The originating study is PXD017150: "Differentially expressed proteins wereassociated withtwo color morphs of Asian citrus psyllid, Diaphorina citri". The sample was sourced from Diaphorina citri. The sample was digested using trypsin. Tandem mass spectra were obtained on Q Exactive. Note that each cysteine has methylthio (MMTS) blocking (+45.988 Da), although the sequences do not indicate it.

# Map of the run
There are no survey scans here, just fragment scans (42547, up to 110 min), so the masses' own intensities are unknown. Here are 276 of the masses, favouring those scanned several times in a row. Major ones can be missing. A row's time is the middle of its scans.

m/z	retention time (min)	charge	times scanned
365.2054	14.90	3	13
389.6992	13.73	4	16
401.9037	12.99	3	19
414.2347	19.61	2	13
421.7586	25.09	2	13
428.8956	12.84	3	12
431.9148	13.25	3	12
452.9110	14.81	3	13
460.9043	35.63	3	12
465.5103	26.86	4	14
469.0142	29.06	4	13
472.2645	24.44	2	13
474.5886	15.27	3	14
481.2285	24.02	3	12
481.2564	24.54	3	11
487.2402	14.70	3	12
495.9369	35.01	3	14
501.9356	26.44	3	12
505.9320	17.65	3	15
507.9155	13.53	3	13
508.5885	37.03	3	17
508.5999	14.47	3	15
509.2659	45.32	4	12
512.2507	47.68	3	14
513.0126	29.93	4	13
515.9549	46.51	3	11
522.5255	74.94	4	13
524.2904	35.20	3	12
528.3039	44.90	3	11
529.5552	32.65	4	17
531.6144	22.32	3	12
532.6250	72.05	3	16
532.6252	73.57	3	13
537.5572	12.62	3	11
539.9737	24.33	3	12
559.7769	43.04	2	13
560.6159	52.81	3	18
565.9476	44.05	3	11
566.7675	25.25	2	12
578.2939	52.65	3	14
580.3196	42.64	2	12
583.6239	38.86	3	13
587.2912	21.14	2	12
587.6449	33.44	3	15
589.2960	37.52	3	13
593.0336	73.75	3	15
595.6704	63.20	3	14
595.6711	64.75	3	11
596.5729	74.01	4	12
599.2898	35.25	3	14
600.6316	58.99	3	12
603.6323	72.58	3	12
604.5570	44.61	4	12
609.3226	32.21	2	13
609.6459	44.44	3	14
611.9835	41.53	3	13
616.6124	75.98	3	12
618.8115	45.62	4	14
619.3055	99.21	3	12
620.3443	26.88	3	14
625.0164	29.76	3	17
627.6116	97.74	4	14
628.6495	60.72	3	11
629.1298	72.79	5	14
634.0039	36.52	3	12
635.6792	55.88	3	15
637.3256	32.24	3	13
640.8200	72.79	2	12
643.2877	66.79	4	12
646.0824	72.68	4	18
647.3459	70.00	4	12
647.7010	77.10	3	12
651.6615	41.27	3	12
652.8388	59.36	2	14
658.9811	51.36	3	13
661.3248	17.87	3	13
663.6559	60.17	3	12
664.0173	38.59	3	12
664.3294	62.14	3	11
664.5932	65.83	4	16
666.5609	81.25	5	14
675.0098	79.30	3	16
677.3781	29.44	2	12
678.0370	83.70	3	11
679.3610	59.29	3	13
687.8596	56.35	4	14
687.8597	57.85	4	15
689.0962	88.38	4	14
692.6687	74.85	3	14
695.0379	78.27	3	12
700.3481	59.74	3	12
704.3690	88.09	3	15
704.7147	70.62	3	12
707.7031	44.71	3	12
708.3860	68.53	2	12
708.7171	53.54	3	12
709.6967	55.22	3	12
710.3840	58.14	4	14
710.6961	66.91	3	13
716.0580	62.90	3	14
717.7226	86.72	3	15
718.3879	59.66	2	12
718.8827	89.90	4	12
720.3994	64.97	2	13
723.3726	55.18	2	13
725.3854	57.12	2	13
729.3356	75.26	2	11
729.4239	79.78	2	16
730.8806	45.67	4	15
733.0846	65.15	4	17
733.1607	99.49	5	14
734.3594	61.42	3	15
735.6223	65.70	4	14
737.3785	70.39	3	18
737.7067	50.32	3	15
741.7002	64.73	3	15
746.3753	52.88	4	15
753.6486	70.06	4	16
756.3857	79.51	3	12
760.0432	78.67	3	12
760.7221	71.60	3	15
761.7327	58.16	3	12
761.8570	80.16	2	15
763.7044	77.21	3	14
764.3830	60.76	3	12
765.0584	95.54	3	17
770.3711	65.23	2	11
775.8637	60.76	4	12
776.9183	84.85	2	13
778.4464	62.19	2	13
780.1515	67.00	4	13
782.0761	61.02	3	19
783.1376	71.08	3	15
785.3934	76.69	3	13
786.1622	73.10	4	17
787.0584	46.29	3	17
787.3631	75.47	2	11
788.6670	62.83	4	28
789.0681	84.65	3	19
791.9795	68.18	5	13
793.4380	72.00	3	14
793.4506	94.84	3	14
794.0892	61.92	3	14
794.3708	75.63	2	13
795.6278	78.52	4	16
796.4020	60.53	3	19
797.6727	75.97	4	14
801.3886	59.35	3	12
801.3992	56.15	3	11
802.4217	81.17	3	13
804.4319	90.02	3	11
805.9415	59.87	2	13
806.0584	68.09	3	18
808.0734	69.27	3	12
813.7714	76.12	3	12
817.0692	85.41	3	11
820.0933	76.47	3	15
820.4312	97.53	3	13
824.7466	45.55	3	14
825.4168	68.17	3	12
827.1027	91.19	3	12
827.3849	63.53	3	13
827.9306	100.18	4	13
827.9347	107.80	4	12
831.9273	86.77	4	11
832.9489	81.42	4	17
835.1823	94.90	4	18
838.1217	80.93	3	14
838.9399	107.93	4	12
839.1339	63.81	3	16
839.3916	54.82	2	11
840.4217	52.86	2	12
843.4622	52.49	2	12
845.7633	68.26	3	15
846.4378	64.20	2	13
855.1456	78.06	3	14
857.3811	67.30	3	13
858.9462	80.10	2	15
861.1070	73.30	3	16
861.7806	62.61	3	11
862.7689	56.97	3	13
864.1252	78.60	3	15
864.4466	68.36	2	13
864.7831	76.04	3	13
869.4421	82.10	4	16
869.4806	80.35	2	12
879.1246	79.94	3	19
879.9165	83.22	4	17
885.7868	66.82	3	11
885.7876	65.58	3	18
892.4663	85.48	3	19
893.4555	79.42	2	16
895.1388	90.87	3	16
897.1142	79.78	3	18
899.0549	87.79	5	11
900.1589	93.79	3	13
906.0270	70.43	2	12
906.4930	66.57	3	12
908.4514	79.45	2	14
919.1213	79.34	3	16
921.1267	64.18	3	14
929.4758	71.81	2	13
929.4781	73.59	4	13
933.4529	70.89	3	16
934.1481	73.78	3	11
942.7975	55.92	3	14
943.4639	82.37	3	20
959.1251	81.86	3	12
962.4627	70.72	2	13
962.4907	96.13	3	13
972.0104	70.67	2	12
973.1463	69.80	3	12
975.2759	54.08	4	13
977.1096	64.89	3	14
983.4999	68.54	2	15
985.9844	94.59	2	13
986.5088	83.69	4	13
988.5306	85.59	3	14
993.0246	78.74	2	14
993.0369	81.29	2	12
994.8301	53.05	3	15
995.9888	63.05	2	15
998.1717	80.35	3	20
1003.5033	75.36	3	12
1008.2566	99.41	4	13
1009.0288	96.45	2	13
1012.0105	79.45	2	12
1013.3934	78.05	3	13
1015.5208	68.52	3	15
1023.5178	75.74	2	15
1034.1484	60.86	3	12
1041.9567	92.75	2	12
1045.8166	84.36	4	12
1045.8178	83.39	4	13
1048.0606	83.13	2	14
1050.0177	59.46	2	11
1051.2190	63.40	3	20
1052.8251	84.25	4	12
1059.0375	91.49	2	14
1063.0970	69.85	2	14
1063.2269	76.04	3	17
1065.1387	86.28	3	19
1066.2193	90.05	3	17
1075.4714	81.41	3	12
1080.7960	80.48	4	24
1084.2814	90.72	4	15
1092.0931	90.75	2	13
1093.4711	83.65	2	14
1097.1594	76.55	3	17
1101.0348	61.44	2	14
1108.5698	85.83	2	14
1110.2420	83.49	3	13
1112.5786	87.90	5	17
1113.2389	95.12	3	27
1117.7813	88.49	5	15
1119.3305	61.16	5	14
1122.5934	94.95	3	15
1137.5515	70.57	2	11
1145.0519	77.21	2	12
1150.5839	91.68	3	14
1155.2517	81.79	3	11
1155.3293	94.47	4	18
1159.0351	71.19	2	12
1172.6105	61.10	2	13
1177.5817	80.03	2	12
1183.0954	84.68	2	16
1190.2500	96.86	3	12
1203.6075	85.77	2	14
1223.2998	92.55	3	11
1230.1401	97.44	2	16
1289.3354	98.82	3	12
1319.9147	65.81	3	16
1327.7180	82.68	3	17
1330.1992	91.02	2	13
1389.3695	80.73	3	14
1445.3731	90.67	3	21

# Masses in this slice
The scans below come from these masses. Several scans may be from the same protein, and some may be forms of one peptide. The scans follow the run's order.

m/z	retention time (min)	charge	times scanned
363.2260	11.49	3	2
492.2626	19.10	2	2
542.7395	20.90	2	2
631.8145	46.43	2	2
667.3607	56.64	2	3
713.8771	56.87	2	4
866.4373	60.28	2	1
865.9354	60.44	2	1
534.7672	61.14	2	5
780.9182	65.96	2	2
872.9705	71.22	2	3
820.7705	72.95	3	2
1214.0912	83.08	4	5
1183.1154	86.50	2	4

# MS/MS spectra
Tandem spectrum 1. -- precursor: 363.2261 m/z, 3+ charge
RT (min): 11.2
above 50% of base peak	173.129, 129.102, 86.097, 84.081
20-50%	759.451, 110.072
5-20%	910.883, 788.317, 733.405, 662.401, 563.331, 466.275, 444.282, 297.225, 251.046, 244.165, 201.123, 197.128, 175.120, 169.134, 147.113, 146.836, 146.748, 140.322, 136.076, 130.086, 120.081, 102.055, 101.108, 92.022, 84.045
Putative IDs: {"SIKPVYRPK": 0.99}
Source protein: 60S ribosomal protein L32 (LOC103510417, Q0PXW5)
Assignments:
147.113: y1
244.165: y2
563.331: y4
662.401: y5
759.451: y6
201.123: b2
129.102: y1-H2O
130.086: y1-NH3
173.129: a2
84.081: K-NH3 immonium
86.097: L/I immonium
101.108: K immonium
136.076: Y immonium

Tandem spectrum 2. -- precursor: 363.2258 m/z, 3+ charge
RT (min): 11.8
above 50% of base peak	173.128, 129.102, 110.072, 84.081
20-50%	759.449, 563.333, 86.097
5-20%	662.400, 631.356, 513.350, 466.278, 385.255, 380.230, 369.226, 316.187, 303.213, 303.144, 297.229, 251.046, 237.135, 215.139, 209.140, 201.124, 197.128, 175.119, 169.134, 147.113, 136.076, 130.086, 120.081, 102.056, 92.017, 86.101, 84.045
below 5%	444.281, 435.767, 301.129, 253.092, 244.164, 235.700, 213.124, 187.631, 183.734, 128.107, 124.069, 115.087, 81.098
The same precursor as scan 1. Shared peaks include that scan's b2, y1, y2, y4, y5 and y6.
Putative IDs: {"SIKPVYRPK": 0.99}
Source protein: 60S ribosomal protein L32 (LOC103510417, Q0PXW5)
Assignments:
147.113: y1
244.164: y2
563.333: y4
662.400: y5
759.449: y6
380.230: y6^2+
444.281: y7^2+
201.124: b2
129.102: y1-H2O
130.086: y1-NH3
435.767: y7-NH3^2+
173.128: a2
84.081: K-NH3 immonium
86.097: L/I immonium
136.076: Y immonium

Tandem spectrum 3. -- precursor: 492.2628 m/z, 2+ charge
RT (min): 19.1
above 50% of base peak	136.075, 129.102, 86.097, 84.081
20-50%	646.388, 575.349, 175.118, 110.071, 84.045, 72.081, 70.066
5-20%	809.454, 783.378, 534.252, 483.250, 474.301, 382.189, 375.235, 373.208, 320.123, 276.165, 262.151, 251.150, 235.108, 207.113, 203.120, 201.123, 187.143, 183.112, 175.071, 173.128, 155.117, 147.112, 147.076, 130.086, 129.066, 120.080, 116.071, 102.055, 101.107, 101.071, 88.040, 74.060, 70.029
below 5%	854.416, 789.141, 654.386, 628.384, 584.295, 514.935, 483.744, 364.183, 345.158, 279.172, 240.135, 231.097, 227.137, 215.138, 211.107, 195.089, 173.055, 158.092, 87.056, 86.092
Putative IDs: {"SSYATVTVR": 0.99}
Source protein: Uncharacterized protein LOC103509106 (LOC103509106, A0A1S3D0X8)
Assignments:
175.118: y1
375.235: y3
474.301: y4
575.349: y5
646.388: y6
809.454: y7
175.071: b2
158.092: y1-NH3
279.172: y5-H2O^2+
320.123: b3-H2O
147.076: a2
483.250: precursor-H2O^2+
483.744: precursor-NH3^2+
373.208: int(ATVT)
72.081: V immonium
74.060: T immonium
136.075: Y immonium

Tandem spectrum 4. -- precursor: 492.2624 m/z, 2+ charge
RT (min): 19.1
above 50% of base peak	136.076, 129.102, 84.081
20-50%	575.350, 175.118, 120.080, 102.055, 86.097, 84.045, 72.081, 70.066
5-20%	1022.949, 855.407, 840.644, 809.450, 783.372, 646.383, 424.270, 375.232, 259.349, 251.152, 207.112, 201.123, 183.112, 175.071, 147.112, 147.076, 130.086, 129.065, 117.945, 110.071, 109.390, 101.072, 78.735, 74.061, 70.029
The same precursor as scan 3 and at about the same time. Recurring here: that scan's b2, y1, y3, y5, y6 and y7.
Putative IDs: {"SSYATVTVR": 0.99}
Source protein: Uncharacterized protein LOC103509106 (LOC103509106, A0A1S3D0X8)
Assignments:
175.118: y1
375.232: y3
575.350: y5
646.383: y6
809.450: y7
175.071: b2
147.076: a2
72.081: V immonium
74.061: T immonium
136.076: Y immonium

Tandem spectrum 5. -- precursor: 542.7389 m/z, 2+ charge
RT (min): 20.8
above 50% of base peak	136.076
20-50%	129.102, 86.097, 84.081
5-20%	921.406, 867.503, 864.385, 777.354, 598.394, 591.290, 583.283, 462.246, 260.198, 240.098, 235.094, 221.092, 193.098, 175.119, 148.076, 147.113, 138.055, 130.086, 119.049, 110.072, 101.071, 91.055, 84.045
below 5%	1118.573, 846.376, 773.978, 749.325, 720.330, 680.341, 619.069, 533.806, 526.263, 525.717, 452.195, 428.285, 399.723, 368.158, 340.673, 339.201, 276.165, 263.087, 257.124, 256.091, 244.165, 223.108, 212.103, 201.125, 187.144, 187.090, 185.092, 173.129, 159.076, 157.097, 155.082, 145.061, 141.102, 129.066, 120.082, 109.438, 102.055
Putative IDs: {"YGSGEEWTR": 0.99}
Source protein: Aminopeptidase N (LOC103509111, A0A3Q0IST3)
Assignments:
175.119: y1
276.165: y2
462.246: y3
591.290: y4
720.330: y5
777.354: y6
864.385: y7
921.406: y8
221.092: b2
846.376: y7-H2O
193.098: a2
145.061: int(GS)
84.045: E-H2O immonium
102.055: E immonium
136.076: Y immonium

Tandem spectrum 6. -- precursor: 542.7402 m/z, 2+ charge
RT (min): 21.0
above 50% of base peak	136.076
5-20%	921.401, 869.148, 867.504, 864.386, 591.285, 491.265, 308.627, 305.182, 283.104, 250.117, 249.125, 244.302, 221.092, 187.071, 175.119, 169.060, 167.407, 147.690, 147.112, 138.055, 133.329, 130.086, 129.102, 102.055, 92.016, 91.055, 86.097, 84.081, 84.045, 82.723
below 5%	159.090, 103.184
The same precursor as scan 5 and at about the same time. Recurring here: that scan's b2, y1, y4, y7 and y8.
Putative IDs: {"YGSGEEWTR": 0.98}
Source protein: Aminopeptidase N (LOC103509111, A0A3Q0IST3)
Assignments:
175.119: y1
591.285: y4
864.386: y7
921.401: y8
221.092: b2
84.045: E-H2O immonium
102.055: E immonium
136.076: Y immonium
159.090: W immonium

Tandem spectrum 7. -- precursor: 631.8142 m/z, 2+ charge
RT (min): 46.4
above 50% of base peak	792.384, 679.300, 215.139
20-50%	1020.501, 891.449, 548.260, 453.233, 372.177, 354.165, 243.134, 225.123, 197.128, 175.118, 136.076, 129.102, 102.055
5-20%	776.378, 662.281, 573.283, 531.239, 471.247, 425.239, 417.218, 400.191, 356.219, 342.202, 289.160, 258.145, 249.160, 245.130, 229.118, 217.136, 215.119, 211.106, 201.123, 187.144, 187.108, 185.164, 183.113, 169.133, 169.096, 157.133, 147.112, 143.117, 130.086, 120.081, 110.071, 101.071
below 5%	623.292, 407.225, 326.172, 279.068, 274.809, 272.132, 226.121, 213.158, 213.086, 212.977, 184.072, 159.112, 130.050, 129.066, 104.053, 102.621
Putative IDs: {"ELEVLMMQNR": 0.99}
Source protein: 60S ribosomal protein L32 (LOC103510417, Q0PXW5)
Assignments:
175.118: y1
289.160: y2
417.218: y3
548.260: y4
679.300: y5
792.384: y6
891.449: y7
1020.501: y8
243.134: b2
372.177: b3
471.247: b4
272.132: y2-NH3
400.191: y3-NH3
531.239: y4-NH3
662.281: y5-NH3
225.123: b2-H2O
354.165: b3-H2O
453.233: b4-H2O
102.055: a1
215.139: a2
623.292: precursor-NH3^2+
185.164: int(VL-CO)
201.123: int(EV-CO)
211.106: int(EV-H2O)
213.158: int(VL)
217.136: int(LM-CO)
229.118: int(EV)
245.130: int(LM)
342.202: int(LEV)
101.071: Q immonium
104.053: M immonium

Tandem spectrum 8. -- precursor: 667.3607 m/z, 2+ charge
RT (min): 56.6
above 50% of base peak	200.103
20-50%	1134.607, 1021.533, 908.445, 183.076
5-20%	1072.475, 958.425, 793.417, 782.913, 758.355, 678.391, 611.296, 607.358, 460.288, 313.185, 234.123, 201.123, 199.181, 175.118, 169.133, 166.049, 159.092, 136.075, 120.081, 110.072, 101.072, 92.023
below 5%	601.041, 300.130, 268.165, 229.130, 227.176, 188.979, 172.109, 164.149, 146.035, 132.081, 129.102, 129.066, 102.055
Putative IDs: {"AQILDDAFTLAR": 0.99}
Source protein: Aminopeptidase N (LOC103509111, A0A3Q0IST3)
Assignments:
175.118: y1
460.288: y4
607.358: y5
678.391: y6
793.417: y7
908.445: y8
1021.533: y9
1134.607: y10
200.103: b2
313.185: b3
229.130: y2-NH3
183.076: b2-NH3
172.109: a2
199.181: int(IL-CO)
227.176: int(IL)
101.072: Q immonium
120.081: F immonium

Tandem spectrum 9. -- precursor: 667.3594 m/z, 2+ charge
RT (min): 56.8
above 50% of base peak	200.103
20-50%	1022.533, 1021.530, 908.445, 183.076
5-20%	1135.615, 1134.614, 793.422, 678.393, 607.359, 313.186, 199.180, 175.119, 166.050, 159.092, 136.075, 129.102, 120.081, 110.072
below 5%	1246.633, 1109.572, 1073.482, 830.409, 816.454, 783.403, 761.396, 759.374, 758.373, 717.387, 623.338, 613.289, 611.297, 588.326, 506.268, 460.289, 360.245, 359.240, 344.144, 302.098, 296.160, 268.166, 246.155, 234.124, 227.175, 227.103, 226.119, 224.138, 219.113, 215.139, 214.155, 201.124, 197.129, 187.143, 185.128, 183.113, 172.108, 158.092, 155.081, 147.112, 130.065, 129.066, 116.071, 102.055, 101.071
The same precursor as scan 8 and at about the same time. The peaks in common include that scan's y1, y4, y5, y6, y7, y8, y9 and y10.
Putative IDs: {"AQILDDAFTLAR": 0.99}
Source protein: Aminopeptidase N (LOC103509111, A0A3Q0IST3)
Assignments:
175.119: y1
246.155: y2
359.240: y3
460.289: y4
607.359: y5
678.393: y6
793.422: y7
908.445: y8
1021.530: y9
1134.614: y10
200.103: b2
313.186: b3
158.092: y1-NH3
183.076: b2-NH3
296.160: b3-NH3
172.108: a2
185.128: int(LA)
187.143: int(TL-CO)
197.129: int(TL-H2O)
199.180: int(IL-CO)
215.139: int(TL)
219.113: int(AF)
227.175: int(IL)
302.098: int(DDA)
344.144: int(LDD)
101.071: Q immonium
120.081: F immonium
1022.533: y9 isotope
1135.615: y10 isotope

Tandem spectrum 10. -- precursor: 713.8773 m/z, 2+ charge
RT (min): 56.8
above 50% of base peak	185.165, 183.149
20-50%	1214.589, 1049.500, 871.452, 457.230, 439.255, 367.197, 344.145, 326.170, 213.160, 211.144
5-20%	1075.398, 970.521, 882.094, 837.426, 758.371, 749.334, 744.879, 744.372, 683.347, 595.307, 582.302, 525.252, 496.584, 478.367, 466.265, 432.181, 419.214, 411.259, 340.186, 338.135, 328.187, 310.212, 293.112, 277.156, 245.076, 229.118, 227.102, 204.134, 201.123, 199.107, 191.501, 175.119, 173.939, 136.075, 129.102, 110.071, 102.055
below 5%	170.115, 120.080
Putative IDs: {"LVDEVIYEVYGK": 0.99}
Source protein: Translationally-controlled tumor protein homolog (LOC103509255, A0A1S3D2I9)
Assignments:
204.134: y2
367.197: y3
466.265: y4
595.307: y5
758.371: y6
871.452: y7
970.521: y8
1214.589: y10
213.160: b2
328.187: b3
457.230: b4
129.102: y1-H2O
185.165: a2
344.145: int(VDE)
102.055: E immonium
136.075: Y immonium

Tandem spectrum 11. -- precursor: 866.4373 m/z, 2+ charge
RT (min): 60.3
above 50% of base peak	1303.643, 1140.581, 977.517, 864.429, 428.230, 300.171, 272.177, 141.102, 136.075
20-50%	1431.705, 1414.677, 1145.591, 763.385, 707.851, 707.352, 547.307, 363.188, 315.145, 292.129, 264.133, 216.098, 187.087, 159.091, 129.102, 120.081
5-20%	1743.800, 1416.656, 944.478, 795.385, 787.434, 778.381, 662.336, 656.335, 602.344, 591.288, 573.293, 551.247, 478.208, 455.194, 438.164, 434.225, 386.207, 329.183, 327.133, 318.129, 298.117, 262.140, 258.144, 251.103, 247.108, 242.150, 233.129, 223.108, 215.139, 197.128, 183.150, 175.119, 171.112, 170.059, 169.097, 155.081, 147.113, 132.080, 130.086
Putative IDs: {"LWQYYLTTDLASEK picked at isotope +1": 0.99}
Source protein: Aminopeptidase N (LOC103509111, A0A3Q0IST3)
Assignments:
147.113: y1
363.188: y3
434.225: y4
547.307: y5
662.336: y6
763.385: y7
864.429: y8
977.517: y9
1140.581: y10
1303.643: y11
1431.705: y12
300.171: b2
428.230: b3
591.288: b4
129.102: y1-H2O
130.086: y1-NH3
258.144: y2-H2O
1414.677: y12-NH3
707.352: y12-H2O^2+
272.177: a2
197.128: int(LT-H2O)
215.139: int(LT)
264.133: int(QY-CO)
292.129: int(QY)
315.145: int(WQ)
318.129: int(TTD)
327.133: int(YY)
455.194: int(QYY)
478.208: int(WQY)
136.075: Y immonium
159.091: W immonium
707.851: y12-H2O^2+ isotope

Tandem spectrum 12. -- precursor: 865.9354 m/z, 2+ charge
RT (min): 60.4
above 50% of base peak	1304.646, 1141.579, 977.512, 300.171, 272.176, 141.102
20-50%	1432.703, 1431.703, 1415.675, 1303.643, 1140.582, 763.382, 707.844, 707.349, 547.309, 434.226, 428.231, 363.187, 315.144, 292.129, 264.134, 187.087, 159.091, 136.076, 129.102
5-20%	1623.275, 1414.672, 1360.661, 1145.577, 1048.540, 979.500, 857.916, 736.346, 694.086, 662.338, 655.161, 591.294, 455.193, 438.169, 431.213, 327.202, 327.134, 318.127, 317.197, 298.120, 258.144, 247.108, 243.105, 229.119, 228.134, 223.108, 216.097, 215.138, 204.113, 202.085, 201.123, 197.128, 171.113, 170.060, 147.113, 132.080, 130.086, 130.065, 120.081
Putative IDs: {"LWQYYLTTDLASEK": 0.99}
Source protein: Aminopeptidase N (LOC103509111, A0A3Q0IST3)
Assignments:
147.113: y1
363.187: y3
434.226: y4
547.309: y5
662.338: y6
763.382: y7
977.512: y9
1140.582: y10
1303.643: y11
1431.703: y12
300.171: b2
428.231: b3
591.294: b4
129.102: y1-H2O
130.086: y1-NH3
258.144: y2-H2O
1414.672: y12-NH3
707.349: y12-H2O^2+
707.844: y12-NH3^2+
736.346: b5-H2O
272.176: a2
197.128: int(LT-H2O)
201.123: int(DL-CO)
215.138: int(LT)
229.119: int(DL)
264.134: int(QY-CO)
292.129: int(QY)
315.144: int(WQ)
327.134: int(YY)
431.213: int(LTTD)
455.193: int(QYY)
136.076: Y immonium
159.091: W immonium
1141.579: y10 isotope
1304.646: y11 isotope
1415.675: y12-NH3 isotope
1432.703: y12 isotope

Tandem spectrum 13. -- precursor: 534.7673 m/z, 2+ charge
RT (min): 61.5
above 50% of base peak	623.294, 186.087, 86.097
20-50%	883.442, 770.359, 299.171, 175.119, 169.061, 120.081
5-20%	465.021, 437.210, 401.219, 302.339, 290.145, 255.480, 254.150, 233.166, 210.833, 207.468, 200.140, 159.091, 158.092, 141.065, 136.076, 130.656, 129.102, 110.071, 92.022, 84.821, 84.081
Putative IDs: {"ANLFWFDR": 0.99}
Source protein: Aminopeptidase N (LOC103509111, A0A3Q0IST3)
Assignments:
175.119: y1
290.145: y2
437.210: y3
623.294: y4
770.359: y5
883.442: y6
186.087: b2
299.171: b3
169.061: b2-NH3
158.092: a2
86.097: L/I immonium
120.081: F immonium
159.091: W immonium

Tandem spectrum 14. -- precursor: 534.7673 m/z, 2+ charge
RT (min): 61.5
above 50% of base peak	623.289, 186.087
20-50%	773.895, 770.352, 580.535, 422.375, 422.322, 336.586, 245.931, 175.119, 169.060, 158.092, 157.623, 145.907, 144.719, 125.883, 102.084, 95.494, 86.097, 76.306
The same precursor as scan 13 and at about the same time. Shared peaks include scan 13's b2, y1, y4 and y5.
Putative IDs: {"ANLFWFDR": 0.99}
Source protein: Aminopeptidase N (LOC103509111, A0A3Q0IST3)
Assignments:
175.119: y1
623.289: y4
770.352: y5
186.087: b2
169.060: b2-NH3
158.092: a2
86.097: L/I immonium

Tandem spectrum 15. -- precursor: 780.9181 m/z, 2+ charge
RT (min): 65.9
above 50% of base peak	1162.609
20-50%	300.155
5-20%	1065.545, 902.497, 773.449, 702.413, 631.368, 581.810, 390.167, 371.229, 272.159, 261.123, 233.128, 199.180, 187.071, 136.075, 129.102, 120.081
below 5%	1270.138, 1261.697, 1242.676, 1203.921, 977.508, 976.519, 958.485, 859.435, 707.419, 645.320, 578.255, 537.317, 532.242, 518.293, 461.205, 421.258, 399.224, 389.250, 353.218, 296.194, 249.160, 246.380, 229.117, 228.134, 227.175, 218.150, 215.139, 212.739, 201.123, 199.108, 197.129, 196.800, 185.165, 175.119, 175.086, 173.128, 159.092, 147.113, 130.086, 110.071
Putative IDs: {"ADLVPYEAALELTR": 0.99}
Source protein: Aminopeptidase N (LOC103509111, A0A3Q0IST3)
Assignments:
175.119: y1
389.250: y3
518.293: y4
631.368: y5
702.413: y6
773.449: y7
902.497: y8
1065.545: y9
1162.609: y10
581.810: y10^2+
1261.697: y11
187.071: b2
300.155: b3
399.224: b4
272.159: a3
371.229: a4
197.129: int(VP)
201.123: int(DL-CO)
215.139: int(LT)
229.117: int(DL)
233.128: int(PY-CO)
261.123: int(PY)
390.167: int(PYE)
461.205: int(PYEA)
532.242: int(PYEAA)
645.320: int(PYEAAL)
136.075: Y immonium

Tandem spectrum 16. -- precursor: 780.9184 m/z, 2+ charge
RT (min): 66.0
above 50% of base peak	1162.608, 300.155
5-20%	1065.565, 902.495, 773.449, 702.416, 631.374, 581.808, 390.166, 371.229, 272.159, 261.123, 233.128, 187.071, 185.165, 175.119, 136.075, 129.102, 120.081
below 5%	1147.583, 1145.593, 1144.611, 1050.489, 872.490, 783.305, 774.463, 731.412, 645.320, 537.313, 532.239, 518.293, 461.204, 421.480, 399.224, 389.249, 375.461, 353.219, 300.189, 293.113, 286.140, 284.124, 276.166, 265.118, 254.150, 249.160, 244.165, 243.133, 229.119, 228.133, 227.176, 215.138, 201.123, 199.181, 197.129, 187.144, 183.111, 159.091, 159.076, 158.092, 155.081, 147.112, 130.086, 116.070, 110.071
The same precursor as scan 15 and at about the same time. Shared peaks include scan 15's y4, y5, y6, y7, y8, y9, y10 and y10^2+.
Putative IDs: {"ADLVPYEAALELTR": 0.99}
Source protein: Aminopeptidase N (LOC103509111, A0A3Q0IST3)
Assignments:
175.119: y1
276.166: y2
389.249: y3
518.293: y4
631.374: y5
702.416: y6
773.449: y7
902.495: y8
1065.565: y9
1162.608: y10
581.808: y10^2+
187.071: b2
300.155: b3
399.224: b4
158.092: y1-NH3
1145.593: y10-NH3
159.076: a2
272.159: a3
371.229: a4
187.144: int(LT-CO)
197.129: int(VP)
201.123: int(DL-CO)
215.138: int(LT)
229.119: int(DL)
233.128: int(PY-CO)
243.133: int(LE)
261.123: int(PY)
265.118: int(YE-CO)
293.113: int(YE)
390.166: int(PYE)
461.204: int(PYEA)
532.239: int(PYEAA)
645.320: int(PYEAAL)
136.075: Y immonium

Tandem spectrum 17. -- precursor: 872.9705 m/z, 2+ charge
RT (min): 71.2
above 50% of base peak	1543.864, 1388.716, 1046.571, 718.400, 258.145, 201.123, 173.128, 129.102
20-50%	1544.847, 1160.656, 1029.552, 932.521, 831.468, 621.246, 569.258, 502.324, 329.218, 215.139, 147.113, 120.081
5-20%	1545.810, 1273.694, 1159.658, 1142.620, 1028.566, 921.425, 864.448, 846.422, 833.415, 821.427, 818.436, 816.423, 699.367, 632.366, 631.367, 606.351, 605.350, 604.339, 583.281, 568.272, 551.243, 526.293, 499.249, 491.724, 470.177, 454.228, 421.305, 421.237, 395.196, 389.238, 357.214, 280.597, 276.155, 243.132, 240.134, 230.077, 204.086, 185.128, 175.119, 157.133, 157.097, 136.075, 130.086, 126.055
Putative IDs: {"SLGVDNINTLSELLEK": 0.99}
Source protein: long-chain-fatty-acid--CoA ligase (LOC103506999, A0A3Q0IN85)
Assignments:
147.113: y1
276.155: y2
389.238: y3
502.324: y4
631.367: y5
718.400: y6
932.521: y8
1046.571: y9
1159.658: y10
1273.694: y11
1388.716: y12
201.123: b2
258.145: b3
357.214: b4
699.367: b7
129.102: y1-H2O
130.086: y1-NH3
1028.566: y9-H2O
1029.552: y9-NH3
1142.620: y10-NH3
240.134: b3-H2O
454.228: b5-H2O
568.272: b6-H2O
569.258: b6-NH3
173.128: a2
329.218: a4
864.448: precursor-NH3^2+
157.097: int(GV)
215.139: int(TL)
230.077: int(DN)
243.132: int(EL)
1160.656: y10 isotope

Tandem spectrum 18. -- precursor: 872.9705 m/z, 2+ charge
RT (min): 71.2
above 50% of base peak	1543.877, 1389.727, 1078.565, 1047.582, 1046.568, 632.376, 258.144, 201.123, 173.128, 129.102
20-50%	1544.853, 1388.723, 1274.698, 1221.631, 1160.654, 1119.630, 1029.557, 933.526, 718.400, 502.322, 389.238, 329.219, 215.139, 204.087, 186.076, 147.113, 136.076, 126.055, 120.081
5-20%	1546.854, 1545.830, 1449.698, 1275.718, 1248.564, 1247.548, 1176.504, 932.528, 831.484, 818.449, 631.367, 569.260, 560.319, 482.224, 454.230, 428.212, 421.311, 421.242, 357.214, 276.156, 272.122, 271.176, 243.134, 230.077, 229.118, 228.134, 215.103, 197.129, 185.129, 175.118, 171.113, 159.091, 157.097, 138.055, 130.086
Same precursor as scan 17 and at about the same time. The peaks in common include scan 17's y2, y3, y4, y5, y6, y8, y9 and y12.
Putative IDs: {"SLGVDNINTLSELLEK": 0.99}
Source protein: long-chain-fatty-acid--CoA ligase (LOC103506999, A0A3Q0IN85)
Assignments:
147.113: y1
276.156: y2
389.238: y3
502.322: y4
631.367: y5
718.400: y6
831.484: y7
932.528: y8
1046.568: y9
1388.723: y12
201.123: b2
258.144: b3
357.214: b4
129.102: y1-H2O
130.086: y1-NH3
1029.557: y9-NH3
454.230: b5-H2O
569.260: b6-NH3
173.128: a2
329.219: a4
272.122: int(GVD)
1389.727: y12 isotope

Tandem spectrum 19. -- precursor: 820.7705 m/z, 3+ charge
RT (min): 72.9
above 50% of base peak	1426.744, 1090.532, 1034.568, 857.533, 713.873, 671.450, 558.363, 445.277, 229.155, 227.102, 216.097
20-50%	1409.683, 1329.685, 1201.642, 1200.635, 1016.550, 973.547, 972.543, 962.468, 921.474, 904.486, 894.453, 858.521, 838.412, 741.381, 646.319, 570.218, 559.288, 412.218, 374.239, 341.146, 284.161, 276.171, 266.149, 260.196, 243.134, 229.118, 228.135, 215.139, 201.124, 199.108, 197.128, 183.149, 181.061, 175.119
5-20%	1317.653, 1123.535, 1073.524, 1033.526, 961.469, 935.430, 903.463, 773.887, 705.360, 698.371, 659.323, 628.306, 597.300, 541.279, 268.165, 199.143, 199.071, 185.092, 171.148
Putative IDs: {"FKPSVQFSIPENNDWLIANLK": 0.99}
Source protein: Aminopeptidase N (LOC103509111, A0A3Q0IST3)
Assignments:
260.196: y2
374.239: y3
445.277: y4
558.363: y5
671.450: y6
857.533: y7
972.543: y8
1200.635: y10
1329.685: y11
1426.744: y12
713.873: y12^2+
276.171: b2
921.474: b8
1034.568: b9
1409.683: y12-NH3
705.360: y12-NH3^2+
903.463: b8-H2O
1016.550: b9-H2O
266.149: int(PSV-H2O)
284.161: int(PSV)
341.146: int(PEN)
412.218: int(PSVQ)
559.288: int(PSVQF)
570.218: int(PENND)
646.319: int(PSVQFS)
973.547: y8 isotope
1201.642: y10 isotope

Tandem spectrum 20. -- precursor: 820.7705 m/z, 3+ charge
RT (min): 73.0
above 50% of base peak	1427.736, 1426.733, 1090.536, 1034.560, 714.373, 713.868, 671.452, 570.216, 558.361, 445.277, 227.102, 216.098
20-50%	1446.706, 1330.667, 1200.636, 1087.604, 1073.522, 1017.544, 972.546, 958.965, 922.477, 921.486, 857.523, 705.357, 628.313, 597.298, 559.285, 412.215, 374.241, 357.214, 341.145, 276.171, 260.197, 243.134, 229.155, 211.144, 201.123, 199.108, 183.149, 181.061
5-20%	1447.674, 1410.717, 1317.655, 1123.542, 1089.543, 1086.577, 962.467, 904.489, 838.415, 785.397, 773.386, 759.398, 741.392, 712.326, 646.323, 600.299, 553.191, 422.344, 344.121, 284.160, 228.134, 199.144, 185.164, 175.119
The same precursor as scan 19 and at about the same time. Shared peaks include that scan's y4, y5, y6, y7, y8, y10, y12 and y12^2+.
Putative IDs: {"FKPSVQFSIPENNDWLIANLK": 0.99}
Source protein: Aminopeptidase N (LOC103509111, A0A3Q0IST3)
Assignments:
260.197: y2
374.241: y3
445.277: y4
558.361: y5
671.452: y6
857.523: y7
972.546: y8
1200.636: y10
1426.733: y12
713.868: y12^2+
276.171: b2
921.486: b8
1034.560: b9
357.214: y3-NH3
705.357: y12-NH3^2+
1017.544: b9-NH3
284.160: int(PSV)
341.145: int(PEN)
344.121: int(NND)
559.285: int(PSVQF)
570.216: int(PENND)
646.323: int(PSVQFS)
714.373: y12^2+ isotope
1427.736: y12 isotope

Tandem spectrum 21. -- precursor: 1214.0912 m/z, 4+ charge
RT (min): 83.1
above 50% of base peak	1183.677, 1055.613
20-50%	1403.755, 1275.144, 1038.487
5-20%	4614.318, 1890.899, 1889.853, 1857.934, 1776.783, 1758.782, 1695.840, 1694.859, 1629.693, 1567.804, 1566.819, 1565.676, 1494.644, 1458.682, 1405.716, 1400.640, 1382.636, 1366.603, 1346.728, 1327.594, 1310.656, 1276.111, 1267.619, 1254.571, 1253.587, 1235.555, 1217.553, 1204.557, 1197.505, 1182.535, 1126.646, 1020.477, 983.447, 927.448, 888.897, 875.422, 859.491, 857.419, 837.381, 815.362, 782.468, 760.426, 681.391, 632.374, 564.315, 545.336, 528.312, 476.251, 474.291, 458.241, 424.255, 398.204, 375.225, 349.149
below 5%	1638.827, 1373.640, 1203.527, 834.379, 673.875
Putative IDs: no peptide assigned

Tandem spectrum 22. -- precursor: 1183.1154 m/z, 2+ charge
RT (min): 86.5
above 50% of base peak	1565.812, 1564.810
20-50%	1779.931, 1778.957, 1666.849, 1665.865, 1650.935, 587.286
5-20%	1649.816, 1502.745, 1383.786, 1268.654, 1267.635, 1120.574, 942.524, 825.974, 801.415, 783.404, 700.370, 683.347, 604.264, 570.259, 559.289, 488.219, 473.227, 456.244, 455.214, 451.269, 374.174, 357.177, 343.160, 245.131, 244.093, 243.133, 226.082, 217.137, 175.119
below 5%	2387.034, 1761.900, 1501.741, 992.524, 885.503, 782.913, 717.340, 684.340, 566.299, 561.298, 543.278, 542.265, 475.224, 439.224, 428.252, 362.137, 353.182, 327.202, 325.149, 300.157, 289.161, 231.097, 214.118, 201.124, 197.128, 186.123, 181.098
Putative IDs: {"MIENVLTPTVFQNALQDYLR": 0.99}
Source protein: Aminopeptidase N (LOC103509111, A0A3Q0IST3)
Assignments:
175.119: y1
451.269: y3
566.299: y4
992.524: y8
1120.574: y9
1267.635: y10
1564.810: y13
782.913: y13^2+
1665.865: y14
1778.957: y15
245.131: b2
374.174: b3
488.219: b4
587.286: b5
700.370: b6
801.415: b7
1761.900: y15-NH3
570.259: b5-NH3
683.347: b6-NH3
783.404: b7-H2O
217.137: a2
559.289: a5
300.157: int(TPT)
325.149: int(ENV-H2O)
327.202: int(NVL)
343.160: int(ENV)
357.177: int(IEN)
428.252: int(NVLT)
456.244: int(IENV)
1565.812: y13 isotope

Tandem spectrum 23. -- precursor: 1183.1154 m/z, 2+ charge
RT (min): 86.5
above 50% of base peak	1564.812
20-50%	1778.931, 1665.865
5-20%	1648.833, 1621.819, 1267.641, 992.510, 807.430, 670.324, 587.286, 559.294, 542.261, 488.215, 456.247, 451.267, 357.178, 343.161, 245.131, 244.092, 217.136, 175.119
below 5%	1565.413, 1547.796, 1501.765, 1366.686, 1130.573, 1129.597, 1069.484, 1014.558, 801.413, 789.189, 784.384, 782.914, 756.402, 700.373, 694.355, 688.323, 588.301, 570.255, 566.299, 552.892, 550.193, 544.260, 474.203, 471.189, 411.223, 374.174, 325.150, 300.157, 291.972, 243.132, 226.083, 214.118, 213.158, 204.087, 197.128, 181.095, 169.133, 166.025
Same precursor as scan 22 and at about the same time. The peaks in common include scan 22's y3, y4, y8, y10, y13, y13^2+, y14 and y15.
Putative IDs: {"MIENVLTPTVFQNALQDYLR": 0.99}
Source protein: Aminopeptidase N (LOC103509111, A0A3Q0IST3)
Assignments:
175.119: y1
451.267: y3
566.299: y4
694.355: y5
807.430: y6
992.510: y8
1267.641: y10
1366.686: y11
1564.812: y13
782.914: y13^2+
1665.865: y14
1778.931: y15
245.131: b2
374.174: b3
488.215: b4
587.286: b5
700.373: b6
801.413: b7
1547.796: y13-NH3
1648.833: y14-NH3
471.189: b4-NH3
570.255: b5-NH3
784.384: b7-NH3
217.136: a2
559.294: a5
213.158: int(VL)
214.118: int(NV)
226.083: int(EN-H2O)
243.132: int(IE)
244.092: int(EN)
300.157: int(TPT)
325.150: int(ENV-H2O)
343.161: int(ENV)
357.178: int(IEN)
456.247: int(IENV)

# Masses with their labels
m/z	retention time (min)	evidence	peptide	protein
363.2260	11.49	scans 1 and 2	SIKPVYRPK	60S ribosomal protein L32 (Q0PXW5)
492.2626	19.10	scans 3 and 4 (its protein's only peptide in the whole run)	SSYATVTVR	Uncharacterized protein LOC103509106 (A0A1S3D0X8) (rests on one peptide)
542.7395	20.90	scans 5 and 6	YGSGEEWTR	Aminopeptidase N (A0A3Q0IST3)
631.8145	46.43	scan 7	ELEVLMMQNR	60S ribosomal protein L32 (Q0PXW5)
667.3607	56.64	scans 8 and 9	AQILDDAFTLAR	Aminopeptidase N (A0A3Q0IST3)
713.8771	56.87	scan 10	LVDEVIYEVYGK	Translationally-controlled tumor protein homolog (A0A1S3D2I9)
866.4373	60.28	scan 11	LWQYYLTTDLASEK picked at isotope +1	Aminopeptidase N (A0A3Q0IST3)
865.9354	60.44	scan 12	LWQYYLTTDLASEK	Aminopeptidase N (A0A3Q0IST3)
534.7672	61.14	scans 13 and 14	ANLFWFDR	Aminopeptidase N (A0A3Q0IST3)
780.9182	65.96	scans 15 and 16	ADLVPYEAALELTR	Aminopeptidase N (A0A3Q0IST3)
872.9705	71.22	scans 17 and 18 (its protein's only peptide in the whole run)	SLGVDNINTLSELLEK	long-chain-fatty-acid--CoA ligase (A0A3Q0IN85) (rests on one peptide)
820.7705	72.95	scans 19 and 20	FKPSVQFSIPENNDWLIANLK	Aminopeptidase N (A0A3Q0IST3)
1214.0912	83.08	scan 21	unknown	-
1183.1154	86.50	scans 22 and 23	MIENVLTPTVFQNALQDYLR	Aminopeptidase N (A0A3Q0IST3)

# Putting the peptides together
- Scans 1, 2 and 7: 2 peptides of 60S ribosomal protein L32 (LOC103510417, Q0PXW5). These scans cover residues 2-10 and 83-92 of its 134 residues.
- Scans 5, 6, 8, 9, 11, 12, 13, 14, 15, 16, 19, 20, 22 and 23: 7 peptides of Aminopeptidase N (LOC103509111, A0A3Q0IST3). These scans cover residues 1-20, 124-152, 186-211 and 326-348 of its 552 residues.